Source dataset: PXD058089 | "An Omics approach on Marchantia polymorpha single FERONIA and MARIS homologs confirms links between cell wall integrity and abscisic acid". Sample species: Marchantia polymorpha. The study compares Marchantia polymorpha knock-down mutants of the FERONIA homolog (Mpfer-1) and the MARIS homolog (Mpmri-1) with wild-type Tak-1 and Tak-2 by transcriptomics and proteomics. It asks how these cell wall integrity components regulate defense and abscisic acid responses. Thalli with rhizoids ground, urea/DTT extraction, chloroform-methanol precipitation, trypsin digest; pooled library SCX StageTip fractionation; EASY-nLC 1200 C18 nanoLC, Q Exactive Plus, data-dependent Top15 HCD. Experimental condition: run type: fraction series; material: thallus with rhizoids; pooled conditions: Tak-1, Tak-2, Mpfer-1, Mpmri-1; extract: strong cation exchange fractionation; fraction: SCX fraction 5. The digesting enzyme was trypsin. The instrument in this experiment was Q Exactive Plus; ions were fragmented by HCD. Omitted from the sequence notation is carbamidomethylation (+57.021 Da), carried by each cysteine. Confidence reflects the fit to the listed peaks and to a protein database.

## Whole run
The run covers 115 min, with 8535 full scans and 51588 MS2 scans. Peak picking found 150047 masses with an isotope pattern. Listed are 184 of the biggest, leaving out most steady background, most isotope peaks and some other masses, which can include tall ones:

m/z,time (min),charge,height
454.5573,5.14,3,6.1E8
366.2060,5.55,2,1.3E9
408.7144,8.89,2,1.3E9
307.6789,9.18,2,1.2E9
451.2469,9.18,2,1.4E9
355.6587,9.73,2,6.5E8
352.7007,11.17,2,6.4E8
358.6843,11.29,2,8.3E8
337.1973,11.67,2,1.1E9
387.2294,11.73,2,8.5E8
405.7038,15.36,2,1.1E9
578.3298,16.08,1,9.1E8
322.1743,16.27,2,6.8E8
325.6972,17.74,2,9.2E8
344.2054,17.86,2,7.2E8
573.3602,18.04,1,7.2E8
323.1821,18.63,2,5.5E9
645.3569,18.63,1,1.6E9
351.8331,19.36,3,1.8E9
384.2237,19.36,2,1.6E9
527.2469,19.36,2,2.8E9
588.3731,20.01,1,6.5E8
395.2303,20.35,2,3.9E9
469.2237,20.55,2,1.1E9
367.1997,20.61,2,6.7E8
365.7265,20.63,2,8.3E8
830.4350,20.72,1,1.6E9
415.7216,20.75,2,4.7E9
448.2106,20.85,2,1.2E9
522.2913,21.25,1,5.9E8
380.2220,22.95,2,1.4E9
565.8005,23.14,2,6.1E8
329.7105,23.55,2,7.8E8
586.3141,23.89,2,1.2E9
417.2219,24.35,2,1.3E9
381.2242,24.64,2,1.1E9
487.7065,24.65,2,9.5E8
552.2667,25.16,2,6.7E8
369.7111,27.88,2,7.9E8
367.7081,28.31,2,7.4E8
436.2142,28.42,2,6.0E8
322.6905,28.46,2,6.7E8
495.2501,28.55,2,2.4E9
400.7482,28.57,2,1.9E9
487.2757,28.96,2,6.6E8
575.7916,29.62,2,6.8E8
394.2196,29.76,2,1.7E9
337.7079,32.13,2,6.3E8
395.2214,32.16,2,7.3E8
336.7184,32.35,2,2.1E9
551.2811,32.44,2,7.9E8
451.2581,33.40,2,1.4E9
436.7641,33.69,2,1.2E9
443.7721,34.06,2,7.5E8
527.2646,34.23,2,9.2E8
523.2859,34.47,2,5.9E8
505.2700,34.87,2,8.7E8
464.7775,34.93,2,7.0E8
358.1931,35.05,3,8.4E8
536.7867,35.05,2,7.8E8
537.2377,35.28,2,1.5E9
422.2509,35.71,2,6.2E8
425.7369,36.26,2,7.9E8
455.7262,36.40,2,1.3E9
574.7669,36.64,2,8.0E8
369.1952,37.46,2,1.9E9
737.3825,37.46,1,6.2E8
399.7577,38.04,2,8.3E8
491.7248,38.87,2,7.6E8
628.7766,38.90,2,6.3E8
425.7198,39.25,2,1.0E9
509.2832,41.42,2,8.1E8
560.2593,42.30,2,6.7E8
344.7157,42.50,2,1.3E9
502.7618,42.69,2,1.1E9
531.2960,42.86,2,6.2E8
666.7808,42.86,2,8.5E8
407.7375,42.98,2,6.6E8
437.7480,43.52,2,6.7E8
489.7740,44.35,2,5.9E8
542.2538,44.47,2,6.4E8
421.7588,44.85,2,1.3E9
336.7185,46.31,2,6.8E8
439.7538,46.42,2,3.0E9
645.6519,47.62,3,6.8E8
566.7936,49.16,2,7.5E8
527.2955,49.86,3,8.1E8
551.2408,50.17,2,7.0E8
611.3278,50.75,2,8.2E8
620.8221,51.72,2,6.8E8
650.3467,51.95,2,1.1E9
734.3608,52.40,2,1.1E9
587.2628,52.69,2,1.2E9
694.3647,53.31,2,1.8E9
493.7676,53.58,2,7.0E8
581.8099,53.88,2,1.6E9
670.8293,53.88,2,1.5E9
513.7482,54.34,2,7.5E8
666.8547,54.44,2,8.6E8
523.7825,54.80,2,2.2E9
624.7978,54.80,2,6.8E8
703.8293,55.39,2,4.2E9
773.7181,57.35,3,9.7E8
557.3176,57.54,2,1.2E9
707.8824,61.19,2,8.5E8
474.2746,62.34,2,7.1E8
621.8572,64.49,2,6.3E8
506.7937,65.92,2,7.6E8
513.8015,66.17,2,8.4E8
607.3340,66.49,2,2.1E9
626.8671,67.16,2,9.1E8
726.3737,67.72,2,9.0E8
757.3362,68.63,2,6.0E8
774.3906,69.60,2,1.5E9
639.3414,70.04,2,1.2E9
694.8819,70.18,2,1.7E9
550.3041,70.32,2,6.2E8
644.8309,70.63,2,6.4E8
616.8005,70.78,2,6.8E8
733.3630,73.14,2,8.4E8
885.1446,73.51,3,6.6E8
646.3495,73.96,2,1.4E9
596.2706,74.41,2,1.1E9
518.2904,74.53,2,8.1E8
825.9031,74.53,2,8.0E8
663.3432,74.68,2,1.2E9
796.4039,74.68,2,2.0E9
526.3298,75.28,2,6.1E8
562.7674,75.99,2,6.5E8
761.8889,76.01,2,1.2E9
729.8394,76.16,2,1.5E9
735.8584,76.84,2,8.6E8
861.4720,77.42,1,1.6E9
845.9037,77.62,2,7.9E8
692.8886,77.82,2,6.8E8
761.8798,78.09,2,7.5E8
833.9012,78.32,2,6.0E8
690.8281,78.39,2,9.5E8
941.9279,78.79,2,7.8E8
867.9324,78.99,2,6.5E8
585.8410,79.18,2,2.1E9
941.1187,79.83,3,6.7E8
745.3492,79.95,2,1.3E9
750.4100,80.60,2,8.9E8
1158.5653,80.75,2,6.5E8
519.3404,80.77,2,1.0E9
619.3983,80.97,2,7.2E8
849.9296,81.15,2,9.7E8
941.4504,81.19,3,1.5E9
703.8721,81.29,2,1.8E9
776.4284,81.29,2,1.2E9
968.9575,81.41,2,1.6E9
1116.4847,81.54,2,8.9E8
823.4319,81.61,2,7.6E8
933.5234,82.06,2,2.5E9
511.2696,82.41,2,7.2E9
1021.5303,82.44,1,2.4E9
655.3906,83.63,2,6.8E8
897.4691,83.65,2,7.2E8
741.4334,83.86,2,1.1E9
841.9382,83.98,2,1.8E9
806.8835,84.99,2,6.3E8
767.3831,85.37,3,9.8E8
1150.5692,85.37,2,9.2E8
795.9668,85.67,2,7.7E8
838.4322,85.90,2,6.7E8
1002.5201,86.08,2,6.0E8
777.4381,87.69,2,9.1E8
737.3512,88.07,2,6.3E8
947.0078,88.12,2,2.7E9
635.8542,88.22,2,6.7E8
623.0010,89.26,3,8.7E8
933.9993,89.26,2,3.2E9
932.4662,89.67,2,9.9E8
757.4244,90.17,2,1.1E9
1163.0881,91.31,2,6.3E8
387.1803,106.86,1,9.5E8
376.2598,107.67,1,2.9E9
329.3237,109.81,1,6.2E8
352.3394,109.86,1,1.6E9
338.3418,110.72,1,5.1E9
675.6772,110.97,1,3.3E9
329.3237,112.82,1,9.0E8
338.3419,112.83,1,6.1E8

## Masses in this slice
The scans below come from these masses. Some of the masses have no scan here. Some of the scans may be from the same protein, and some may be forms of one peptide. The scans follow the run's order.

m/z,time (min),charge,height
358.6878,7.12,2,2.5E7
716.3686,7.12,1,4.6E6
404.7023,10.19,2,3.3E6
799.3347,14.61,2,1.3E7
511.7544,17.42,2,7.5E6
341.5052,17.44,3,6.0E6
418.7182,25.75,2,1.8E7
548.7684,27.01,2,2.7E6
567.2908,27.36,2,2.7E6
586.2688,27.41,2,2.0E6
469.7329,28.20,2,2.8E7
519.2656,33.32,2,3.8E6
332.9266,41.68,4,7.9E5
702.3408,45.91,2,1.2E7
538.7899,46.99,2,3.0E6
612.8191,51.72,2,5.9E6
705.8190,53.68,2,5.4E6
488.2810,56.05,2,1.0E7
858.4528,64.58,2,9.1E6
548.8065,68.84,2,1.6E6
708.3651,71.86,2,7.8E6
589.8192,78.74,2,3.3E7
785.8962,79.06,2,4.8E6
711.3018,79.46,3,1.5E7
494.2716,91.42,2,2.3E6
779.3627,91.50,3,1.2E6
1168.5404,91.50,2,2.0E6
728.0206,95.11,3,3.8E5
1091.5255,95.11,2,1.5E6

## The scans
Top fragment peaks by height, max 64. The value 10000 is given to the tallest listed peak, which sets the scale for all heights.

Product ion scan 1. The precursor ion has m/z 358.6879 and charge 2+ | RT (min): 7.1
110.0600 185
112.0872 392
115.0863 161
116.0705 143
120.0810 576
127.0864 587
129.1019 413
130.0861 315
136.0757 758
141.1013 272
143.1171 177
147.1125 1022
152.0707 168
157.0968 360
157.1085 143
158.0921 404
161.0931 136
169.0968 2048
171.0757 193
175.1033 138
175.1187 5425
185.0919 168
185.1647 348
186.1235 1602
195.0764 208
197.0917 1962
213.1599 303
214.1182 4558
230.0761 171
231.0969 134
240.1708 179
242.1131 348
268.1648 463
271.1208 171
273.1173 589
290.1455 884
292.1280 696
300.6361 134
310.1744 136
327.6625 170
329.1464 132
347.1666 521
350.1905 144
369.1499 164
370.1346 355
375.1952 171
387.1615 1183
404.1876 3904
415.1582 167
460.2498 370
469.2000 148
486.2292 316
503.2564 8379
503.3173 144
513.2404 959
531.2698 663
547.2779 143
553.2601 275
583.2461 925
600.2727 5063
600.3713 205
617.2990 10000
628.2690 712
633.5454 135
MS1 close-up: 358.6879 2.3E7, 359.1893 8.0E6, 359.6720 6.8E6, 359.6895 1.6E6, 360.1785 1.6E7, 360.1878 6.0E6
Call: VNVGGDR
Posterior probability: 0.99
Peaks accounted for:
m/z 175.1187: y1
m/z 290.1455: y2
m/z 347.1666: y3
m/z 404.1876: y4
m/z 503.2564: y5
m/z 617.2990: y6
m/z 214.1182: b2
m/z 157.1085: y1-H2O
m/z 158.0921: y1-NH3
m/z 273.1173: y2-NH3
m/z 387.1615: y4-NH3
m/z 486.2292: y5-NH3
m/z 600.2727: y6-NH3
m/z 300.6361: y6-NH3++
m/z 197.0917: b2-NH3
m/z 186.1235: a2
m/z 129.1019: internal-VG-CO
m/z 157.0968: internal-VG
m/z 230.0761: internal-GGD
m/z 329.1464: internal-VGGD
m/z 112.0872: Imm-R-NH3

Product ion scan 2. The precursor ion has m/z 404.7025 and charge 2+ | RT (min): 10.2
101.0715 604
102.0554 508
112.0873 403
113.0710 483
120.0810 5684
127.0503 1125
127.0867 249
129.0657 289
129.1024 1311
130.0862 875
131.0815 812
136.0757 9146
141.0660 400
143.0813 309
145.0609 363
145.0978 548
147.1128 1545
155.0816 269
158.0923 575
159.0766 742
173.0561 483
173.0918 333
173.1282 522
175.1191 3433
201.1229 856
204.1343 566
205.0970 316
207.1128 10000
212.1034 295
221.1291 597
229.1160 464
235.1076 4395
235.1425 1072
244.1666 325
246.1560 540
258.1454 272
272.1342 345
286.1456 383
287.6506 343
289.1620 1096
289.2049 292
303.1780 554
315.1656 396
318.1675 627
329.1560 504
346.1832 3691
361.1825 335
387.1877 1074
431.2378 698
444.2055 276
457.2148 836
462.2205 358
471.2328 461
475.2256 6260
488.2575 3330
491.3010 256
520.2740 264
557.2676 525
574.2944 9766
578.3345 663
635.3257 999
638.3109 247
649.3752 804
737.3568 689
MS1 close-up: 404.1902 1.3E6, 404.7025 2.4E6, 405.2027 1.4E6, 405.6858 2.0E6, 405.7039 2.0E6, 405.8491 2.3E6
Call: AYVEGNR
Posterior probability: 0.99
Peaks accounted for:
m/z 175.1191: y1
m/z 289.1620: y2
m/z 346.1832: y3
m/z 475.2256: y4
m/z 574.2944: y5
m/z 287.6506: y5++
m/z 737.3568: y6
m/z 235.1076: b2
m/z 158.0923: y1-NH3
m/z 272.1342: y2-NH3
m/z 329.1560: y3-NH3
m/z 457.2148: y4-H2O
m/z 557.2676: y5-NH3
m/z 207.1128: a2
m/z 201.1229: internal-VE-CO
m/z 229.1160: internal-VE
m/z 102.0554: Imm-E
m/z 112.0873: Imm-R-NH3
m/z 136.0757: Imm-Y

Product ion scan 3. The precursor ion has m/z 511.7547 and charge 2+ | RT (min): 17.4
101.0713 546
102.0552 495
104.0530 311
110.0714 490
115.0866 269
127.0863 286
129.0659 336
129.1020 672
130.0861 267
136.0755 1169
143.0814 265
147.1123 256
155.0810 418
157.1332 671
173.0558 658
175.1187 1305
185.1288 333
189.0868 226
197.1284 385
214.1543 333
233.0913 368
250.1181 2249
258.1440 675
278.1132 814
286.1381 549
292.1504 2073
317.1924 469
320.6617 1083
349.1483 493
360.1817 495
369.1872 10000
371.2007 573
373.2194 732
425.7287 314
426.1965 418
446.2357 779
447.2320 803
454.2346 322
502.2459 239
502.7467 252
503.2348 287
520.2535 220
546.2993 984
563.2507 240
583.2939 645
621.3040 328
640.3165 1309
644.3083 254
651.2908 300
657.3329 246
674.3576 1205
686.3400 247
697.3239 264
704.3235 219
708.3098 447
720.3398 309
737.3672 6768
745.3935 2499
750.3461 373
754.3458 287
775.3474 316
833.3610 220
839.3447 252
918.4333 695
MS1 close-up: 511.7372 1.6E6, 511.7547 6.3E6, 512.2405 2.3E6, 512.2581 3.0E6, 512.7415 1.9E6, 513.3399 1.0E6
Call: NYAQVQSGR
Posterior probability: 0.90
Peaks accounted for:
m/z 175.1187: y1
m/z 447.2320: y4
m/z 546.2993: y5
m/z 674.3576: y6
m/z 745.3935: y7
m/z 278.1132: b2
m/z 349.1483: b3
m/z 657.3329: y6-NH3
m/z 250.1181: a2
m/z 502.7467: prec-H2O++
m/z 101.0713: Imm-Q
m/z 136.0755: Imm-Y
Probable second peptide in the scan: DGLPGHEAAR (2+, m/z 511.75): b2 173.0558, b3 286.1381, y3 317.1924, y4 446.2357, y5 583.2939, y6 640.3165, y7 737.3672

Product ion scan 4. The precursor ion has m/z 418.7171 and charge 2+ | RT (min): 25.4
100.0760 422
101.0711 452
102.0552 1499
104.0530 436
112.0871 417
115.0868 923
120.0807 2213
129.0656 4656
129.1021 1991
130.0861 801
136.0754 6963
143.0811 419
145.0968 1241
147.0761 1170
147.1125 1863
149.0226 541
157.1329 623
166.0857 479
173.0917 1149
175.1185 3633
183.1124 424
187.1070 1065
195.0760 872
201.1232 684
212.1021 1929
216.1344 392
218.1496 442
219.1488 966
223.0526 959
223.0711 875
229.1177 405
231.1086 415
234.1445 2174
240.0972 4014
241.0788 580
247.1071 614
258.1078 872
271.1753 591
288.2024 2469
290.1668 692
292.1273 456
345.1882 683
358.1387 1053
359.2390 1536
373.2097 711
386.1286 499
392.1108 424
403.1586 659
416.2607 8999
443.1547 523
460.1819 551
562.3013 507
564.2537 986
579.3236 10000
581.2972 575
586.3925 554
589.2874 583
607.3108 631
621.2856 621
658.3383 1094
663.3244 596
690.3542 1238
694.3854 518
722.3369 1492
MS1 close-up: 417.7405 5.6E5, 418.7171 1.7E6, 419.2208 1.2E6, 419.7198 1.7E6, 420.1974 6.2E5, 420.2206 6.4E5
Call: EQYGAIR
Posterior probability: 0.65
Alternatives: EQYGALR 0.35
Peaks accounted for (top candidate):
m/z 175.1185: y1
m/z 288.2024: y2
m/z 359.2390: y3
m/z 416.2607: y4
m/z 579.3236: y5
m/z 290.1668: y5++
m/z 258.1078: b2
m/z 271.1753: y2-NH3
m/z 562.3013: y5-NH3
m/z 690.3542: y6-NH3
m/z 240.0972: b2-H2O
m/z 241.0788: b2-NH3
m/z 403.1586: b3-H2O
m/z 460.1819: b4-H2O
m/z 102.0552: a1
m/z 129.0656: internal-GA
m/z 292.1273: internal-QY
m/z 101.0711: Imm-Q
m/z 112.0871: Imm-R-NH3
m/z 136.0754: Imm-Y

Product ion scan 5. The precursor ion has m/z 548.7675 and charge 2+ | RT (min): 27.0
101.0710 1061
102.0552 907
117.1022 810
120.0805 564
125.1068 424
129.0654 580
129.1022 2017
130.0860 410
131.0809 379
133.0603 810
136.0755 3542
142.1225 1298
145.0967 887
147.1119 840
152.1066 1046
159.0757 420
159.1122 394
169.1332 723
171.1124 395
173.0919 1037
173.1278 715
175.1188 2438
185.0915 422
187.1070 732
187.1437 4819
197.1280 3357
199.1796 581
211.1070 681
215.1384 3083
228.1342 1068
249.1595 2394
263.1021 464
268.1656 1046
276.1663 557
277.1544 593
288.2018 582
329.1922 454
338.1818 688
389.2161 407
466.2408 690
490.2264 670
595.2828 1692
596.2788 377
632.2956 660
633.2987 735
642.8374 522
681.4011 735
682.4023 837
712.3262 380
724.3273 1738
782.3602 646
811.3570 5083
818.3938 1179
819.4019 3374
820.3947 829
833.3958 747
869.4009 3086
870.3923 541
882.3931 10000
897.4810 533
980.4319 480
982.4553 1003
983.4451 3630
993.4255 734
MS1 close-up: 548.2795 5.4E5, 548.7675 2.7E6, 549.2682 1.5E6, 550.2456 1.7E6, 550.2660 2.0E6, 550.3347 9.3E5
Call: LTASEEQYR
Posterior probability: 0.99
Peaks accounted for:
m/z 175.1188: y1
m/z 338.1818: y2
m/z 466.2408: y3
m/z 595.2828: y4
m/z 724.3273: y5
m/z 811.3570: y6
m/z 882.3931: y7
m/z 983.4451: y8
m/z 215.1384: b2
m/z 197.1280: b2-H2O
m/z 268.1656: b3-H2O
m/z 187.1437: a2
m/z 131.0809: internal-AS-CO
m/z 145.0967: internal-TA-CO
m/z 159.0757: internal-AS
m/z 173.0919: internal-TA
m/z 101.0710: Imm-Q
m/z 102.0552: Imm-E
m/z 136.0755: Imm-Y

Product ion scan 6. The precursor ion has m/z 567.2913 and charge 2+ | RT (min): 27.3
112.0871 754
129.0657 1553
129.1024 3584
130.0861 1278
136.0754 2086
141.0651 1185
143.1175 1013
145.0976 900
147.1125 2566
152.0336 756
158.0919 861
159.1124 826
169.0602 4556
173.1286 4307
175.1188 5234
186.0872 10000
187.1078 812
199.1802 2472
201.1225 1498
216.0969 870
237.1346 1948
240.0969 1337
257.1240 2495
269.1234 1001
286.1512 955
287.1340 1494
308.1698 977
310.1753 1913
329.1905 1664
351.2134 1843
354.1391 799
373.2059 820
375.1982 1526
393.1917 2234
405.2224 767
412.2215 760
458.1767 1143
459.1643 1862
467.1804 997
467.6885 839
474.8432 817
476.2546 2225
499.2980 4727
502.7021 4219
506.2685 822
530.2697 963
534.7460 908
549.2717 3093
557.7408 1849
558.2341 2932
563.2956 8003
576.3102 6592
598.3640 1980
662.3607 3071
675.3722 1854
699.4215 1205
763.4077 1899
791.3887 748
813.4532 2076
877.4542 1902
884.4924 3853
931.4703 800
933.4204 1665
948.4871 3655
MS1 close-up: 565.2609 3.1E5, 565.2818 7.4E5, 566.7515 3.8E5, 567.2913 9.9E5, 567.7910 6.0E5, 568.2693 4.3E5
Call: GQANTVGIAM(ox)R
Posterior probability: 0.99
Peaks accounted for:
m/z 175.1188: y1
m/z 393.1917: y3
m/z 506.2685: y4
m/z 563.2956: y5
m/z 662.3607: y6
m/z 763.4077: y7
m/z 877.4542: y8
m/z 948.4871: y9
m/z 186.0872: b2
m/z 257.1240: b3
m/z 329.1905: y3-CH4SO
m/z 499.2980: y5-CH4SO
m/z 598.3640: y6-CH4SO
m/z 373.2059: y7-H2O++
m/z 813.4532: y8-CH4SO
m/z 884.4924: y9-CH4SO
m/z 931.4703: y9-NH3
m/z 530.2697: y10-NH3++
m/z 169.0602: b2-NH3
m/z 240.0969: b3-NH3
m/z 354.1391: b4-NH3
m/z 158.0919: a2
m/z 269.1234: internal-ANT-H2O
m/z 287.1340: internal-ANT
m/z 112.0871: Imm-R-NH3

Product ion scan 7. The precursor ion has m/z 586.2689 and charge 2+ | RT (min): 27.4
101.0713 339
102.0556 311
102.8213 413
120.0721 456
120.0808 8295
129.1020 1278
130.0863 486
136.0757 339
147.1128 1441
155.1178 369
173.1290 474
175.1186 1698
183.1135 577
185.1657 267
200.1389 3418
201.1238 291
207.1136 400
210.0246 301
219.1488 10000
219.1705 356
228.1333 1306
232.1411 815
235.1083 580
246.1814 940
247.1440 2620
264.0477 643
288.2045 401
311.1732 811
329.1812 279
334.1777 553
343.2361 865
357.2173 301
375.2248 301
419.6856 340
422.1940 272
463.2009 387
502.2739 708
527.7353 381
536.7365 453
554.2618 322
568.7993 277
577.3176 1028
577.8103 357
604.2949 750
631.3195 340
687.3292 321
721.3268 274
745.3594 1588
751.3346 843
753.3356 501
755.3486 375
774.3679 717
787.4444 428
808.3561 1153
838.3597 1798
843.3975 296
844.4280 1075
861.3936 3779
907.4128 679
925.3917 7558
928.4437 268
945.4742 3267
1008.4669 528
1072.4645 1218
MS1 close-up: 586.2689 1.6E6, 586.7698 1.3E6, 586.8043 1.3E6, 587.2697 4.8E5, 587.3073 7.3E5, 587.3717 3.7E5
Call: VFSSM(ox)NDEVK
Posterior probability: 0.99
Peaks accounted for:
m/z 147.1128: y1
m/z 246.1814: y2
m/z 375.2248: y3
m/z 604.2949: y5
m/z 751.3346: y6
m/z 838.3597: y7
m/z 419.6856: y7++
m/z 925.3917: y8
m/z 463.2009: y8++
m/z 1072.4645: y9
m/z 536.7365: y9++
m/z 247.1440: b2
m/z 334.1777: b3
m/z 129.1020: y1-H2O
m/z 130.0863: y1-NH3
m/z 357.2173: y3-H2O
m/z 687.3292: y6-CH4SO
m/z 774.3679: y7-CH4SO
m/z 861.3936: y8-CH4SO
m/z 1008.4669: y9-CH4SO
m/z 527.7353: y9-H2O++
m/z 219.1488: a2
m/z 207.1136: internal-FS-CO
m/z 235.1083: internal-FS
m/z 102.0556: Imm-E
m/z 120.0808: Imm-F

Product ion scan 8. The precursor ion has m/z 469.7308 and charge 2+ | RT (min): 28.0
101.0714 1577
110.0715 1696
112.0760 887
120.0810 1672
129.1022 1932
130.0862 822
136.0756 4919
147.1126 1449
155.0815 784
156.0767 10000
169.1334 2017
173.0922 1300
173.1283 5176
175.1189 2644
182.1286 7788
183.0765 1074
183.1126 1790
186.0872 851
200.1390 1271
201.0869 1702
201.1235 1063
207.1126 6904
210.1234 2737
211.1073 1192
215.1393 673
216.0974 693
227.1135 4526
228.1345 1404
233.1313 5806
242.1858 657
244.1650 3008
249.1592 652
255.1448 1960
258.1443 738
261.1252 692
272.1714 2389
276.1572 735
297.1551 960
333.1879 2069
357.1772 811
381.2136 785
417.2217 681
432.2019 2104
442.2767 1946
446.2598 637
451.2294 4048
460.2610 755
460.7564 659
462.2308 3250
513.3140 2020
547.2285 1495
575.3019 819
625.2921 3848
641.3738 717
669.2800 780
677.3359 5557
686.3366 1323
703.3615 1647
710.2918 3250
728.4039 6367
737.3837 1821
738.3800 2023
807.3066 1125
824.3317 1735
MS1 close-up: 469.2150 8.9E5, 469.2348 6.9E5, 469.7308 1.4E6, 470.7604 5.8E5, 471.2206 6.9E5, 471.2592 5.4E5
Call: EALYEASR
Posterior probability: 0.99
Peaks accounted for:
m/z 175.1189: y1
m/z 333.1879: y3
m/z 462.2308: y4
m/z 625.2921: y5
m/z 738.3800: y6
m/z 201.0869: b2
m/z 183.0765: b2-H2O
m/z 173.0922: a2
m/z 136.0756: Imm-Y

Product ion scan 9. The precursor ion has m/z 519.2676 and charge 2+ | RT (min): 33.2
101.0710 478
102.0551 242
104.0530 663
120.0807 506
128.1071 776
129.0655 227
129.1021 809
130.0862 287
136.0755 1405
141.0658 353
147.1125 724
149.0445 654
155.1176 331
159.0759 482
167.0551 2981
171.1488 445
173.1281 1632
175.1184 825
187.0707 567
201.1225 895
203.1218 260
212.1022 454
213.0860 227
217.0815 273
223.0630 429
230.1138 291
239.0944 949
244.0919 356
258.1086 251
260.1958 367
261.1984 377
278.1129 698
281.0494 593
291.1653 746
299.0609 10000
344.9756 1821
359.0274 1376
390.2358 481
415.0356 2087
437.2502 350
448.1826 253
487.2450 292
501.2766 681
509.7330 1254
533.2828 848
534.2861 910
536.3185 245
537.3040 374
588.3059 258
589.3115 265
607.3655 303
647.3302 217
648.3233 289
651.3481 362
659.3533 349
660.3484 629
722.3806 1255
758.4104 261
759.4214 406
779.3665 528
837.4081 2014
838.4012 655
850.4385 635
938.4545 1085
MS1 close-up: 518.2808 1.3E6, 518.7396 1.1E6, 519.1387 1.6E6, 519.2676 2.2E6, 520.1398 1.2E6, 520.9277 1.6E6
Call: VTDANFVGSK
Posterior probability: 0.99
Peaks accounted for:
m/z 147.1125: y1
m/z 291.1653: y3
m/z 390.2358: y4
m/z 537.3040: y5
m/z 651.3481: y6
m/z 722.3806: y7
m/z 837.4081: y8
m/z 938.4545: y9
m/z 201.1225: b2
m/z 129.1021: y1-H2O
m/z 130.0862: y1-NH3
m/z 173.1281: a2
m/z 120.0807: Imm-F

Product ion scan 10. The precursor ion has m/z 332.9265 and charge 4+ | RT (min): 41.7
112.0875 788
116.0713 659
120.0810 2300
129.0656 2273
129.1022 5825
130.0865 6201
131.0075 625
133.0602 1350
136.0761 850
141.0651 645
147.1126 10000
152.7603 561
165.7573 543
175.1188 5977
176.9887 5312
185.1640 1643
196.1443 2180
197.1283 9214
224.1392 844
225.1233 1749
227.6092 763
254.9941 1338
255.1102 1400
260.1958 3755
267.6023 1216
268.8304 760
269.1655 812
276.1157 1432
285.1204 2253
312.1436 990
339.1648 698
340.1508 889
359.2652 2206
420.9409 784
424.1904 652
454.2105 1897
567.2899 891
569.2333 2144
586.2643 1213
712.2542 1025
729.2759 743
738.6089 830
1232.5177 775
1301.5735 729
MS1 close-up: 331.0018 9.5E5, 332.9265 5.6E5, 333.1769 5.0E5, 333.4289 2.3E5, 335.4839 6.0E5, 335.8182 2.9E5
Call: no confident match

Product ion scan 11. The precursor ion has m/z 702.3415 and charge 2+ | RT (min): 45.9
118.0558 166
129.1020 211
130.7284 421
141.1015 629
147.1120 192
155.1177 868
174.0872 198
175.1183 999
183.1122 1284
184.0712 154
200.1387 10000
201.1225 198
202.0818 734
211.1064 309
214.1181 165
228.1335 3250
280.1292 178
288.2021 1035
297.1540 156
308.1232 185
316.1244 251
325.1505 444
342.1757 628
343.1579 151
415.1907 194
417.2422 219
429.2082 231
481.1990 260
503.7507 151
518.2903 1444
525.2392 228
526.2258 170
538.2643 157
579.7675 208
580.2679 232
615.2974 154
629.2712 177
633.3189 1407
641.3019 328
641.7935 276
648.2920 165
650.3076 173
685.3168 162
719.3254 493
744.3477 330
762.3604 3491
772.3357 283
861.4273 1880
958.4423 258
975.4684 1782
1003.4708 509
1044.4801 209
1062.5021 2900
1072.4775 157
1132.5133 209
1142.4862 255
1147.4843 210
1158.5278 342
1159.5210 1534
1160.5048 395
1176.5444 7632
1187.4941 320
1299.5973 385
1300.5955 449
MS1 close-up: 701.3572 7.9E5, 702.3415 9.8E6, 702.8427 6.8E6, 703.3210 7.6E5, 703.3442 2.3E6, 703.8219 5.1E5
Call: NINSNVEDTELR
Posterior probability: 0.99
Peaks accounted for:
m/z 175.1183: y1
m/z 288.2021: y2
m/z 417.2422: y3
m/z 518.2903: y4
m/z 633.3189: y5
m/z 762.3604: y6
m/z 861.4273: y7
m/z 975.4684: y8
m/z 1062.5021: y9
m/z 1176.5444: y10
m/z 228.1335: b2
m/z 342.1757: b3
m/z 429.2082: b4
m/z 744.3477: y6-H2O
m/z 958.4423: y8-NH3
m/z 1158.5278: y10-H2O
m/z 1159.5210: y10-NH3
m/z 579.7675: y10-H2O++
m/z 580.2679: y10-NH3++
m/z 211.1064: b2-NH3
m/z 325.1505: b3-NH3
m/z 525.2392: b5-H2O
m/z 526.2258: b5-NH3
m/z 200.1387: a2
m/z 174.0872: internal-NS-CO
m/z 184.0712: internal-NS-H2O
m/z 202.0818: internal-NS
m/z 214.1181: internal-NV
m/z 316.1244: internal-NSN
m/z 343.1579: internal-NVE
m/z 415.1907: internal-NSNV

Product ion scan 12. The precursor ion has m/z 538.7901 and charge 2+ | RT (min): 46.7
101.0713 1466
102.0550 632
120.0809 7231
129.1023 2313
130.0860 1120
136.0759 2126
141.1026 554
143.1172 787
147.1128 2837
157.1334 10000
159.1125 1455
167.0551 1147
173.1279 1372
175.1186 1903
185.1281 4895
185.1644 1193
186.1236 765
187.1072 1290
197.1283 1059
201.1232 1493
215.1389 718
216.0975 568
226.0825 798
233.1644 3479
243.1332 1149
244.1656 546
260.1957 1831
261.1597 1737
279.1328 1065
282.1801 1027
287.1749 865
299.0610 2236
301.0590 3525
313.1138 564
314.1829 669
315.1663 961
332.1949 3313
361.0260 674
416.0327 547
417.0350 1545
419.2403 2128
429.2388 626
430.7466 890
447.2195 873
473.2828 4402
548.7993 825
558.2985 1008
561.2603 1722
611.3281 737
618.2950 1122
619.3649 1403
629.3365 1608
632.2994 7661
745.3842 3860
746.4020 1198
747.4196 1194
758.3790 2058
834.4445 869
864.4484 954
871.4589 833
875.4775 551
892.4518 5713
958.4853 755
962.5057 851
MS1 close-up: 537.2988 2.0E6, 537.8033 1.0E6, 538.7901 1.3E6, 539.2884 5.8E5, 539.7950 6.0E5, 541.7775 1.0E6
Call: AIFLANDQGK
Posterior probability: 0.99
Peaks accounted for:
m/z 147.1128: y1
m/z 447.2195: y4
m/z 561.2603: y5
m/z 632.2994: y6
m/z 892.4518: y8
m/z 185.1281: b2
m/z 332.1949: b3
m/z 745.3842: b7
m/z 129.1023: y1-H2O
m/z 130.0860: y1-NH3
m/z 186.1236: y2-H2O
m/z 187.1072: y2-NH3
m/z 315.1663: y3-NH3
m/z 314.1829: b3-H2O
m/z 157.1334: a2
m/z 233.1644: internal-IF-CO
m/z 261.1597: internal-IF
m/z 101.0713: Imm-Q
m/z 120.0809: Imm-F

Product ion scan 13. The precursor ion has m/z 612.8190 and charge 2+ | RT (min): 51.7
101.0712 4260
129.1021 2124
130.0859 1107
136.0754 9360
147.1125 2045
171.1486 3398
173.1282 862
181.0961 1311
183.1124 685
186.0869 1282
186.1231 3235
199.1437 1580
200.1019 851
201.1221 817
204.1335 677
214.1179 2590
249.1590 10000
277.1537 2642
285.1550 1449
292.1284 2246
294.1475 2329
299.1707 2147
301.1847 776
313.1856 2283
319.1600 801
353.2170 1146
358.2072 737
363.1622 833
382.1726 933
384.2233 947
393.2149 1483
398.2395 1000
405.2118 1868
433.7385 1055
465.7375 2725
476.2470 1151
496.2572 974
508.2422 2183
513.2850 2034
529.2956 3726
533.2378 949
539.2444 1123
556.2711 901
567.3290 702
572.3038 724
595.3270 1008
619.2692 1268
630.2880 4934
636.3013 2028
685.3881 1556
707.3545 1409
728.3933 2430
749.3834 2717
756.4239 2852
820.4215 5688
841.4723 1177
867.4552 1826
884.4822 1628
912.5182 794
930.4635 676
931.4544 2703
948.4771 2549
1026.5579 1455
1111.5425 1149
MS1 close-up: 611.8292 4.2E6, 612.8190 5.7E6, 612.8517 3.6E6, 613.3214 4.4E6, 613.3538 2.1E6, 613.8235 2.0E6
Call: IYQALQDVM(ox)K
Posterior probability: 0.99
Peaks accounted for:
m/z 147.1125: y1
m/z 294.1475: y2
m/z 393.2149: y3
m/z 508.2422: y4
m/z 636.3013: y5
m/z 749.3834: y6
m/z 820.4215: y7
m/z 948.4771: y8
m/z 1111.5425: y9
m/z 556.2711: y9++
m/z 277.1537: b2
m/z 405.2118: b3
m/z 476.2470: b4
m/z 129.1021: y1-H2O
m/z 130.0859: y1-NH3
m/z 619.2692: y5-NH3
m/z 685.3881: y6-CH4SO
m/z 756.4239: y7-CH4SO
m/z 884.4822: y8-CH4SO
m/z 930.4635: y8-H2O
m/z 931.4544: y8-NH3
m/z 465.7375: y8-H2O++
m/z 572.3038: b5-NH3
m/z 249.1590: a2
m/z 200.1019: internal-QA
m/z 292.1284: internal-YQ
m/z 363.1622: internal-YQA
m/z 101.0712: Imm-Q
m/z 136.0754: Imm-Y
Probable second peptide in the scan: VVNALAQPIDGK (2+, m/z 612.85): b2 199.1437, y2 204.1335, b3 313.1856, y3 319.1600, b4 384.2233, y5 529.2956, y7 728.3933, y8 841.4723, y9 912.5182, y10 1026.5579

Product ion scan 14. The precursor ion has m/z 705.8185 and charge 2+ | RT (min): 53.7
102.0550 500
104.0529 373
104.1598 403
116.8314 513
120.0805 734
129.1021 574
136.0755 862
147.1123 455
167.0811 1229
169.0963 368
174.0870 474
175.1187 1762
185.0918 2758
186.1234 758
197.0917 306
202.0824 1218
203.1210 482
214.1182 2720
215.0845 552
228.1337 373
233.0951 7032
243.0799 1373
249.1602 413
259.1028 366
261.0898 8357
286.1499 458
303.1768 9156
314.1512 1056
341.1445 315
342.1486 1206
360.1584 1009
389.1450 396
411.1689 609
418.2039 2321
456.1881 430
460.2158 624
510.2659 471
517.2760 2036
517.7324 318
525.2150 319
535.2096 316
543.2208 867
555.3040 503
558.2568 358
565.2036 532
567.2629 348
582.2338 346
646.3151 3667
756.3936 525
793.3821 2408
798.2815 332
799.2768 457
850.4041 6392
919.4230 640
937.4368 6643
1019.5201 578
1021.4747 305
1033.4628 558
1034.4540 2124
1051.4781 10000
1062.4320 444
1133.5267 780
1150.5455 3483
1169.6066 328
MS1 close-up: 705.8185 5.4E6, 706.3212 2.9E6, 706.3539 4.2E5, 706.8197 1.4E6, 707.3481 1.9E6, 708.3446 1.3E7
Call: EMVNSGFEVDQR
Posterior probability: 0.99
Peaks accounted for:
m/z 175.1187: y1
m/z 303.1768: y2
m/z 418.2039: y3
m/z 517.2760: y4
m/z 646.3151: y5
m/z 793.3821: y6
m/z 850.4041: y7
m/z 937.4368: y8
m/z 1051.4781: y9
m/z 1150.5455: y10
m/z 261.0898: b2
m/z 360.1584: b3
m/z 286.1499: y2-NH3
m/z 919.4230: y8-H2O
m/z 460.2158: y8-H2O++
m/z 1033.4628: y9-H2O
m/z 1034.4540: y9-NH3
m/z 517.7324: y9-NH3++
m/z 1133.5267: y10-NH3
m/z 567.2629: y10-NH3++
m/z 243.0799: b2-H2O
m/z 342.1486: b3-H2O
m/z 456.1881: b4-H2O
m/z 543.2208: b5-H2O
m/z 102.0550: a1
m/z 233.0951: a2
m/z 174.0870: internal-NS-CO
m/z 186.1234: internal-VN-CO
m/z 202.0824: internal-NS
m/z 214.1182: internal-VN
m/z 259.1028: internal-NSG
m/z 104.0529: Imm-M
m/z 120.0805: Imm-F

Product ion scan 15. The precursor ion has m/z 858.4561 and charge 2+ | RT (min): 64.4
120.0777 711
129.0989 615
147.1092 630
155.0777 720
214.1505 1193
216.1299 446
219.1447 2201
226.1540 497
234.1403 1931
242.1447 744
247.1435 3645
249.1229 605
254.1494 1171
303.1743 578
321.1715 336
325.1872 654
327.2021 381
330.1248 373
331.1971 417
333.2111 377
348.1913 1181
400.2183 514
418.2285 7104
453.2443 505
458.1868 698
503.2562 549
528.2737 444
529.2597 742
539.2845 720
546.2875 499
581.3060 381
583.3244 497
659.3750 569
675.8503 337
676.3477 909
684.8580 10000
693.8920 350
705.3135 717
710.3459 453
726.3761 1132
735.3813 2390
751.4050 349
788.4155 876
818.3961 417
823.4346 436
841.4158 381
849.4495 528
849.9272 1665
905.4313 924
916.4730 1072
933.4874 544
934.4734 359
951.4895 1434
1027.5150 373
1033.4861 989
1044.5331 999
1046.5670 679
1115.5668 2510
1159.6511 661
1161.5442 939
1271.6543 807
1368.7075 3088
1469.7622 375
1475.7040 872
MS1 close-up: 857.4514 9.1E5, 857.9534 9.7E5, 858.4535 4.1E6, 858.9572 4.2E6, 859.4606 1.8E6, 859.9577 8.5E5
Call: VFTPGVAQQELQPSSK
Posterior probability: 0.99
Peaks accounted for:
m/z 418.2285: y4
m/z 546.2875: y5
m/z 659.3750: y6
m/z 788.4155: y7
m/z 916.4730: y8
m/z 1044.5331: y9
m/z 1115.5668: y10
m/z 1271.6543: y12
m/z 1368.7075: y13
m/z 684.8580: y13++
m/z 1469.7622: y14
m/z 735.3813: y14++
m/z 247.1435: b2
m/z 348.1913: b3
m/z 400.2183: y4-H2O
m/z 528.2737: y5-H2O
m/z 529.2597: y5-NH3
m/z 675.8503: y13-H2O++
m/z 676.3477: y13-NH3++
m/z 726.3761: y14-H2O++
m/z 583.3244: b6-H2O
m/z 849.4495: prec-H2O++
m/z 249.1229: internal-FT
m/z 254.1494: internal-PGV
m/z 325.1872: internal-PGVA
m/z 453.2443: internal-PGVAQ
m/z 581.3060: internal-PGVAQQ
Probable second peptide in the scan: QISNLQQSISDAEQR (2+, m/z 858.92): y2 303.1743, y4 503.2562, y6 705.3135, y7 818.3961, y8 905.4313, y9 1033.4861, y10 1161.5442, y13 1475.7040

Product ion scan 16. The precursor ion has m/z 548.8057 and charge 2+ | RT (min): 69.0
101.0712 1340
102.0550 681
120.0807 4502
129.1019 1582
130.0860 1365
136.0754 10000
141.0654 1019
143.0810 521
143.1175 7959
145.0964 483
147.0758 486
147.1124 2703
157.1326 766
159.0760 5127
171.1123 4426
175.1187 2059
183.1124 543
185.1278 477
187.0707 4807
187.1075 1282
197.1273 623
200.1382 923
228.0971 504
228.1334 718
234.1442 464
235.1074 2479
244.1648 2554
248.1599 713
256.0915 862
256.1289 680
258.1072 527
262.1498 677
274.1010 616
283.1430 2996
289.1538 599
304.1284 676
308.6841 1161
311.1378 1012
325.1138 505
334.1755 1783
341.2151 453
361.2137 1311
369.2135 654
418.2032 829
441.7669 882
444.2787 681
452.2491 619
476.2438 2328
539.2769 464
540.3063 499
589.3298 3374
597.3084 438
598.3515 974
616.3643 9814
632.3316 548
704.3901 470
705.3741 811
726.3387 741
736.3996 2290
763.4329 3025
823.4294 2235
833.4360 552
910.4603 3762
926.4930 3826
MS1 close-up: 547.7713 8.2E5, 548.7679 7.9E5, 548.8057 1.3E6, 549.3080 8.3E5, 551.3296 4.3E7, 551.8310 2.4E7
Call: AVYFPGTLTK
Posterior probability: 0.85
Peaks accounted for:
m/z 147.1124: y1
m/z 248.1599: y2
m/z 616.3643: y6
m/z 308.6841: y6++
m/z 763.4329: y7
m/z 926.4930: y8
m/z 171.1123: b2
m/z 334.1755: b3
m/z 129.1019: y1-H2O
m/z 130.0860: y1-NH3
m/z 444.2787: y4-H2O
m/z 598.3515: y6-H2O
m/z 143.1175: a2
m/z 141.0654: internal-GT-H2O
m/z 159.0760: internal-GT
m/z 256.1289: internal-PGT
m/z 283.1430: internal-YF-CO
m/z 311.1378: internal-YF
m/z 369.2135: internal-PGTL
m/z 120.0807: Imm-F
m/z 136.0754: Imm-Y

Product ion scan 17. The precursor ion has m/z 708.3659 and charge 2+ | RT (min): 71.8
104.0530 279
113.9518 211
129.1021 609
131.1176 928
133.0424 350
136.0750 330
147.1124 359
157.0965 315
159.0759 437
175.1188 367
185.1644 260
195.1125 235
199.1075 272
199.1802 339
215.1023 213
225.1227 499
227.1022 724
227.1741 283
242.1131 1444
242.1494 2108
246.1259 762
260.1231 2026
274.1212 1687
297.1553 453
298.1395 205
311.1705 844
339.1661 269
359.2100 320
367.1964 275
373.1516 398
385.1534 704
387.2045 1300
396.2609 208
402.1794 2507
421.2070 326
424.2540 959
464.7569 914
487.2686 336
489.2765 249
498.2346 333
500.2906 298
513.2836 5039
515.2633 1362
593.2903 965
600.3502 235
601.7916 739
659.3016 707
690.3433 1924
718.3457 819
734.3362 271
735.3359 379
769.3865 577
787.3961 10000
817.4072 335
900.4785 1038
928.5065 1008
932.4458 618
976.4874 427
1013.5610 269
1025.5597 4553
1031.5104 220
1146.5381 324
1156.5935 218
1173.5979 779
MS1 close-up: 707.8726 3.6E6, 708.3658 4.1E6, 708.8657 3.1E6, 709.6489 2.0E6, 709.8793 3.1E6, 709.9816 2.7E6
Call: GVLDVDVGGDSNIR
Posterior probability: 0.90
Peaks accounted for:
m/z 175.1188: y1
m/z 489.2765: y4
m/z 718.3457: y7
m/z 817.4072: y8
m/z 932.4458: y9
m/z 1031.5104: y10
m/z 1146.5381: y11
m/z 157.0965: b2
m/z 367.1964: b4-H2O
m/z 129.1021: a2

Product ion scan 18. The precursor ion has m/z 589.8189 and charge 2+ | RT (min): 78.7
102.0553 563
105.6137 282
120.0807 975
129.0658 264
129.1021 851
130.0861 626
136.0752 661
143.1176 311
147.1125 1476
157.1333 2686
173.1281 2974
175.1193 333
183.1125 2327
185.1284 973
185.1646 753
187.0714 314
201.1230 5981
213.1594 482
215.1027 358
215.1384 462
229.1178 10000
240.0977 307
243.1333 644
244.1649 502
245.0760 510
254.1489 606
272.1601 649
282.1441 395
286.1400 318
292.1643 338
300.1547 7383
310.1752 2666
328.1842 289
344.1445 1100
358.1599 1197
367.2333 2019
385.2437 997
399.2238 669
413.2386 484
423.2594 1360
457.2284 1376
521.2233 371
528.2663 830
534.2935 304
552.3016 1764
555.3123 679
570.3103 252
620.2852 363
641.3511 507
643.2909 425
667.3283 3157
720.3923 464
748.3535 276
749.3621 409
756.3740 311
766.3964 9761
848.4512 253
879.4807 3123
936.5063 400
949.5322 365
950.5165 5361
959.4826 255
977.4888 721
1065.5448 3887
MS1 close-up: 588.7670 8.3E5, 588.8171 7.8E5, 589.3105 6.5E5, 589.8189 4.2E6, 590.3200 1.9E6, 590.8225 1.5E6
Call: LDAIVDELYK
Posterior probability: 0.99
Peaks accounted for:
m/z 147.1125: y1
m/z 310.1752: y2
m/z 423.2594: y3
m/z 552.3016: y4
m/z 667.3283: y5
m/z 766.3964: y6
m/z 879.4807: y7
m/z 950.5165: y8
m/z 1065.5448: y9
m/z 229.1178: b2
m/z 300.1547: b3
m/z 413.2386: b4
m/z 756.3740: b7
m/z 129.1021: y1-H2O
m/z 130.0861: y1-NH3
m/z 292.1643: y2-H2O
m/z 534.2935: y4-H2O
m/z 282.1441: b3-H2O
m/z 201.1230: a2
m/z 272.1601: a3
m/z 385.2437: a4
m/z 157.1333: internal-AI-CO
m/z 185.1284: internal-AI
m/z 185.1646: internal-IV-CO
m/z 187.0714: internal-DA
m/z 213.1594: internal-IV
m/z 215.1027: internal-VD
m/z 215.1384: internal-EL-CO
m/z 243.1333: internal-EL
m/z 245.0760: internal-DE
m/z 328.1842: internal-IVD
m/z 344.1445: internal-VDE
m/z 358.1599: internal-DEL
m/z 399.2238: internal-DAIV
m/z 457.2284: internal-IVDE
m/z 521.2233: internal-DELY
m/z 102.0553: Imm-E
m/z 136.0752: Imm-Y

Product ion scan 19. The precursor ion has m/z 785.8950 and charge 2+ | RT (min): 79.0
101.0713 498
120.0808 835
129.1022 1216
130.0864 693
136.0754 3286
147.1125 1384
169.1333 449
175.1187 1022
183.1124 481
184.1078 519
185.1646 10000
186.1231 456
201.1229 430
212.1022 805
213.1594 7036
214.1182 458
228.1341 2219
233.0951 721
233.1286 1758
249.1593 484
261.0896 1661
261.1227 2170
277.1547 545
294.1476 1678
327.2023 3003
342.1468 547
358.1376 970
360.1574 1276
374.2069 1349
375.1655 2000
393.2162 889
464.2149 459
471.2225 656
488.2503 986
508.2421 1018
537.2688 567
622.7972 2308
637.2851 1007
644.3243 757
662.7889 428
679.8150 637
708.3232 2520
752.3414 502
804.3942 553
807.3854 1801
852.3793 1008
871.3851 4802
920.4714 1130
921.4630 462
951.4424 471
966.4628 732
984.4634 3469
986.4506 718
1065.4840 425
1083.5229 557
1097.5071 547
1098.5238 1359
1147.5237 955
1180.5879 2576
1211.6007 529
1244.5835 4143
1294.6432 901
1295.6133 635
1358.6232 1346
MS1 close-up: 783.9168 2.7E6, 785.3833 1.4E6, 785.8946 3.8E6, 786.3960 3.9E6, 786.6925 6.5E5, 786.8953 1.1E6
Call: VINPYLYAEDVM(ox)K
Posterior probability: 0.99
Peaks accounted for:
m/z 147.1125: y1
m/z 294.1476: y2
m/z 393.2162: y3
m/z 508.2421: y4
m/z 637.2851: y5
m/z 708.3232: y6
m/z 871.3851: y7
m/z 984.4634: y8
m/z 1147.5237: y9
m/z 1244.5835: y10
m/z 622.7972: y10++
m/z 1358.6232: y11
m/z 679.8150: y11++
m/z 213.1594: b2
m/z 327.2023: b3
m/z 129.1022: y1-H2O
m/z 130.0864: y1-NH3
m/z 644.3243: y6-CH4SO
m/z 807.3854: y7-CH4SO
m/z 920.4714: y8-CH4SO
m/z 966.4628: y8-H2O
m/z 1180.5879: y10-CH4SO
m/z 185.1646: a2
m/z 184.1078: internal-NP-CO
m/z 212.1022: internal-NP
m/z 228.1341: internal-IN
m/z 233.1286: internal-PY-CO
m/z 249.1593: internal-YL-CO
m/z 261.1227: internal-PY
m/z 277.1547: internal-YL
m/z 374.2069: internal-PYL
m/z 375.1655: internal-NPY
m/z 488.2503: internal-INPY
m/z 537.2688: internal-PYLY
m/z 136.0754: Imm-Y

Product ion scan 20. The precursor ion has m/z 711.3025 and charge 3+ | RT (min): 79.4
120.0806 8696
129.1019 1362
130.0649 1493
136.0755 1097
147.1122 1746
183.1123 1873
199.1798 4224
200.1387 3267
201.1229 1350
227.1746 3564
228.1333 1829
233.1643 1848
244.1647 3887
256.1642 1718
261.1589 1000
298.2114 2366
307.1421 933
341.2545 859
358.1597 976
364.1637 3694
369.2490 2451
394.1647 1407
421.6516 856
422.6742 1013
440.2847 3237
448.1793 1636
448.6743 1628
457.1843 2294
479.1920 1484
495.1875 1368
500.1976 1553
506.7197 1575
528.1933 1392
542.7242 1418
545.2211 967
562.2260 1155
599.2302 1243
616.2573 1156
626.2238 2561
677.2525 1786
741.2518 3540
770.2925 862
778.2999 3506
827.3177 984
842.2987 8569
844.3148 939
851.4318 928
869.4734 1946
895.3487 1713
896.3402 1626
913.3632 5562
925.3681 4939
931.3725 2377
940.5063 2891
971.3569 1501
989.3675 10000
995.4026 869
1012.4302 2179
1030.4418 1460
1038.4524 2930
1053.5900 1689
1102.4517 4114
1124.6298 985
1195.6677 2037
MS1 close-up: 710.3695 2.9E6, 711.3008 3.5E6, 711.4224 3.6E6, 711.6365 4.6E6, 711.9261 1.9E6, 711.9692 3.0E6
Call: unassigned
Some peaks fit a peptide that may have been co-isolated: ILAALANTDVPVPK (2+, m/z 711.42): y1 147.1122, b2 227.1746, y2 244.1647, b3 298.2114, b4 369.2490, y4 440.2847, y8 869.4734, y9 940.5063, y10 1053.5900, y11 1124.6298, y12 1195.6677

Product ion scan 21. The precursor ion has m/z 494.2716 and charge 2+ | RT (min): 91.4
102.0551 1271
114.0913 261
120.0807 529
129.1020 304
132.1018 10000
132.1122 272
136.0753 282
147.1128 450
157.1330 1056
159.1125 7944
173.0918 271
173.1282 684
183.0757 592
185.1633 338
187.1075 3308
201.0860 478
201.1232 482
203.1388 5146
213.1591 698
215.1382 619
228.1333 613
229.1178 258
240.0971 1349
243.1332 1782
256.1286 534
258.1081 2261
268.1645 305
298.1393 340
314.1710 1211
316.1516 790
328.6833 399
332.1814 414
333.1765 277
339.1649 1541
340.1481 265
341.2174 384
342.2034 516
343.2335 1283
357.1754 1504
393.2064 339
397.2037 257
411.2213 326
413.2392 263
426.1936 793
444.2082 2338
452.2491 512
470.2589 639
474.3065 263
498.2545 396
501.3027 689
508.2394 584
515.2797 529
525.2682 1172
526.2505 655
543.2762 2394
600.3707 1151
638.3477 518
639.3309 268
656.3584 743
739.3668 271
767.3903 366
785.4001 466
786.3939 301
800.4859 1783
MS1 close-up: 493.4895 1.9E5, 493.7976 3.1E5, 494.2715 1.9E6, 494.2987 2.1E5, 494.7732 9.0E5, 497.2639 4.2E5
Call: SVEQVLEAL
Posterior probability: 0.99
Peaks accounted for:
m/z 132.1018: y1
m/z 203.1388: y2
m/z 332.1814: y3
m/z 187.1075: b2
m/z 316.1516: b3
m/z 444.2082: b4
m/z 543.2762: b5
m/z 656.3584: b6
m/z 785.4001: b7
m/z 114.0913: y1-H2O
m/z 314.1710: y3-H2O
m/z 298.1393: b3-H2O
m/z 426.1936: b4-H2O
m/z 525.2682: b5-H2O
m/z 526.2505: b5-NH3
m/z 638.3477: b6-H2O
m/z 639.3309: b6-NH3
m/z 767.3903: b7-H2O
m/z 159.1125: a2
m/z 515.2797: a5
m/z 173.0918: internal-EA-CO
m/z 183.0757: internal-EA-H2O
m/z 185.1633: internal-VL-CO
m/z 201.0860: internal-EA
m/z 201.1232: internal-VE-CO
m/z 213.1591: internal-VL
m/z 215.1382: internal-LE-CO
m/z 228.1333: internal-QV
m/z 229.1178: internal-VE
m/z 240.0971: internal-EQ-H2O
m/z 243.1332: internal-LE
m/z 258.1081: internal-EQ
m/z 339.1649: internal-VEQ-H2O
m/z 341.2174: internal-QVL
m/z 342.2034: internal-VLE
m/z 357.1754: internal-VEQ
m/z 413.2392: internal-VLEA
m/z 470.2589: internal-EQVL
m/z 102.0551: Imm-E

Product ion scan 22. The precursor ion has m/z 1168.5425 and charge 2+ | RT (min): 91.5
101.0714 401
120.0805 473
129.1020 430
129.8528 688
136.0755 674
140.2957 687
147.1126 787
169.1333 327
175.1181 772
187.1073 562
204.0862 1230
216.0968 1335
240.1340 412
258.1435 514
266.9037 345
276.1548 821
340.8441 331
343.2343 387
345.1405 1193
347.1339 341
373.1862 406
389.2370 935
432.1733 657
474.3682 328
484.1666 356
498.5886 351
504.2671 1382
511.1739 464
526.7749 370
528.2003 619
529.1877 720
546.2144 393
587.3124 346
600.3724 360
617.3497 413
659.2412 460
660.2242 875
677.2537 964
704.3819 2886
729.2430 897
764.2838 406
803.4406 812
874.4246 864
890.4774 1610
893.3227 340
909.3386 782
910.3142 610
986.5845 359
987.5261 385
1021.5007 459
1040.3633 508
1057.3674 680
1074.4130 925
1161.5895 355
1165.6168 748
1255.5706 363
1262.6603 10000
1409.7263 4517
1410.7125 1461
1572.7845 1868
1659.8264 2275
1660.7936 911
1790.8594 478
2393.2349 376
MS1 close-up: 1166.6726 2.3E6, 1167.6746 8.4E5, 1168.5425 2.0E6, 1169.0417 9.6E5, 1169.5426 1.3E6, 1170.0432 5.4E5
Call: TNESNMSYFPFQSVSLDIEK
Posterior probability: 0.99
Peaks accounted for:
m/z 147.1126: y1
m/z 276.1548: y2
m/z 389.2370: y3
m/z 504.2671: y4
m/z 617.3497: y5
m/z 704.3819: y6
m/z 803.4406: y7
m/z 890.4774: y8
m/z 1165.6168: y10
m/z 1262.6603: y11
m/z 1409.7263: y12
m/z 1572.7845: y13
m/z 1659.8264: y14
m/z 1790.8594: y15
m/z 216.0968: b2
m/z 345.1405: b3
m/z 432.1733: b4
m/z 546.2144: b5
m/z 677.2537: b6
m/z 764.2838: b7
m/z 1074.4130: b9
m/z 129.1020: y1-H2O
m/z 258.1435: y2-H2O
m/z 528.2003: b5-H2O
m/z 529.1877: b5-NH3
m/z 659.2412: b6-H2O
m/z 660.2242: b6-NH3
m/z 909.3386: b8-H2O
m/z 910.3142: b8-NH3
m/z 187.1073: internal-SV
m/z 373.1862: internal-PFQ
m/z 101.0714: Imm-Q
m/z 120.0805: Imm-F
m/z 136.0755: Imm-Y

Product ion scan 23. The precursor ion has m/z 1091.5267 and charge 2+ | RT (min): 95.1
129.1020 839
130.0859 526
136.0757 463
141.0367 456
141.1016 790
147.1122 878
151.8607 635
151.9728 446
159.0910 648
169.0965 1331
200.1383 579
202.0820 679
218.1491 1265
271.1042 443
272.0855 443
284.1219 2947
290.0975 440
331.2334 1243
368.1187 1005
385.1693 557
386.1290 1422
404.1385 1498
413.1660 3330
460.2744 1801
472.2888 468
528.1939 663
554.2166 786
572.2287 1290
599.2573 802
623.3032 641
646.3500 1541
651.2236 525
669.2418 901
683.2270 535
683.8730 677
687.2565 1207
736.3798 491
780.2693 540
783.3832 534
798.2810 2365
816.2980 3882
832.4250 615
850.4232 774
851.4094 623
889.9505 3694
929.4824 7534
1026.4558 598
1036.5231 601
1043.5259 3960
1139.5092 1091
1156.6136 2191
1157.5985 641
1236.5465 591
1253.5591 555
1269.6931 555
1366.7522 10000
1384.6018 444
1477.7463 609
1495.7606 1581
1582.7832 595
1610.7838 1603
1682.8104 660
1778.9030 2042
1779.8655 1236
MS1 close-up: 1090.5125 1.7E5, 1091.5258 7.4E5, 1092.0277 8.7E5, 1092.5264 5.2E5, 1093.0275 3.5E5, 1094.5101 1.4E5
Call: GGSSDPADEPLLNPWWELAK
Posterior probability: 0.99
Peaks accounted for:
m/z 147.1122: y1
m/z 218.1491: y2
m/z 331.2334: y3
m/z 460.2744: y4
m/z 646.3500: y5
m/z 832.4250: y6
m/z 929.4824: y7
m/z 1043.5259: y8
m/z 1156.6136: y9
m/z 1269.6931: y10
m/z 1366.7522: y11
m/z 683.8730: y11++
m/z 1778.9030: y15
m/z 889.9505: y15++
m/z 202.0820: b3
m/z 404.1385: b5
m/z 572.2287: b7
m/z 687.2565: b8
m/z 816.2980: b9
m/z 1139.5092: b12
m/z 1253.5591: b13
m/z 129.1020: y1-H2O
m/z 130.0859: y1-NH3
m/z 200.1383: y2-H2O
m/z 271.1042: b4-H2O
m/z 386.1290: b5-H2O
m/z 554.2166: b7-H2O
m/z 669.2418: b8-H2O
m/z 798.2810: b9-H2O
m/z 1236.5465: b13-NH3
m/z 141.1016: internal-PA-CO
m/z 169.0965: internal-PA
m/z 272.0855: internal-SSD-H2O
m/z 284.1219: internal-DPA
m/z 290.0975: internal-SSD
m/z 413.1660: internal-PADE
m/z 599.2573: internal-PWWE
m/z 623.3032: internal-PADEPL
m/z 783.3832: internal-PWWELA
m/z 159.0910: Imm-W

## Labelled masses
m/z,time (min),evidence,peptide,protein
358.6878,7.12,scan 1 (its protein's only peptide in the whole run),VNVGGDR,Uncharacterized protein (A0A176W1X0) (rests on one peptide)
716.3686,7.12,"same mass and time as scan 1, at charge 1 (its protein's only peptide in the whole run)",VNVGGDR,Uncharacterized protein (A0A176W1X0) (rests on one peptide)
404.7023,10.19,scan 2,AYVEGNR,PROP1-like PPR domain-containing protein (A0A176WLQ6)
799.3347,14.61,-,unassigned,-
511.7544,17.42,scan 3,NYAQVQSGR,DNA topoisomerase (A0AAF6ANI0)
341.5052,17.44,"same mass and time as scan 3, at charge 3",NYAQVQSGR,DNA topoisomerase (A0AAF6ANI0)
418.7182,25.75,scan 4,EQYGAIR (I or L uncertain),RRM domain-containing protein (A0A2R6X7Q3)
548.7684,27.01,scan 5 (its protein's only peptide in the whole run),LTASEEQYR,Uncharacterized protein (A0A176WNL8) (rests on one peptide)
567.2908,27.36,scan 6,GQANTVGIAM(ox)R,rpoA
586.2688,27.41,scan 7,VFSSM(ox)NDEVK,PROP1-like PPR domain-containing protein (A0A176WLQ6)
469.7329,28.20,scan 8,EALYEASR,rpoA
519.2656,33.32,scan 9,VTDANFVGSK,Lipoxygenase domain-containing protein (A0A176W6R5)
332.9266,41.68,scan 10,unassigned,-
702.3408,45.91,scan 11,NINSNVEDTELR,RRM domain-containing protein (A0A2R6X7Q3)
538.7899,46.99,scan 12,AIFLANDQGK,Lipoxygenase domain-containing protein (A0A176W6R5)
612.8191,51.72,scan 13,IYQALQDVM(ox)K,Beta-glucuronidase C-terminal domain-containing protein (A0A176VIG2)
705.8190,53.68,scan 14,EMVNSGFEVDQR,PROP1-like PPR domain-containing protein (A0A176WLQ6)
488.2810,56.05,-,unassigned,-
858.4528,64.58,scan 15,VFTPGVAQQELQPSSK,Lipoxygenase domain-containing protein (A0A176W6R5)
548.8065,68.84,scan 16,AVYFPGTLTK,Lipoxygenase domain-containing protein (A0A176W6R5)
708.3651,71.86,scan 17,GVLDVDVGGDSNIR,Beta-glucuronidase C-terminal domain-containing protein (A0A176VIG2)
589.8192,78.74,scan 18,LDAIVDELYK,Beta-glucuronidase C-terminal domain-containing protein (A0A176VIG2)
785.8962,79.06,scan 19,VINPYLYAEDVM(ox)K,Beta-glucuronidase C-terminal domain-containing protein (A0A176VIG2)
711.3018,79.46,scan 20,unassigned,-
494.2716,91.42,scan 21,SVEQVLEAL,rpoA
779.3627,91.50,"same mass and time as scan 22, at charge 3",TNESNMSYFPFQSVSLDIEK,rpoA
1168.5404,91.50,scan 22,TNESNMSYFPFQSVSLDIEK,rpoA
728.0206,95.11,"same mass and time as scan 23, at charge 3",GGSSDPADEPLLNPWWELAK,Lipoxygenase domain-containing protein (A0A176W6R5)
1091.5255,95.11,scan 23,GGSSDPADEPLLNPWWELAK,Lipoxygenase domain-containing protein (A0A176W6R5)

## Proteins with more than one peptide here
- Scans 2, 7 and 14: 3 peptides of PROP1-like PPR domain-containing protein (AXG93_2891s1210, A0A176WLQ6). These scans cover residues 241-247, 254-263 and 498-509 of its 536 residues.
- Scans 4 and 11: 2 peptides of RRM domain-containing protein (MARPO_0031s0102, A0A2R6X7Q3). These scans cover residues 334-345 and 349-355 of its 1062 residues.
- Scans 6, 8, 21 and 22: 4 peptides of DNA-directed RNA polymerase subunit alpha (rpoA, P06270). These scans cover residues 40-50, 213-220, 244-263 and 317-325 of its 340 residues.
- Scans 9, 12, 15, 16 and 23: 5 peptides of Lipoxygenase domain-containing protein (AXG93_312s1140, A0A176W6R5). These scans cover residues 171-180, 261-270, 450-459, 483-498 and 501-520 of its 917 residues.
- Scans 13, 17, 18 and 19: 4 peptides of Beta-glucuronidase C-terminal domain-containing protein (AXG93_154s2040, A0A176VIG2). These scans cover residues 212-234, 304-313 and 398-411 of its 523 residues.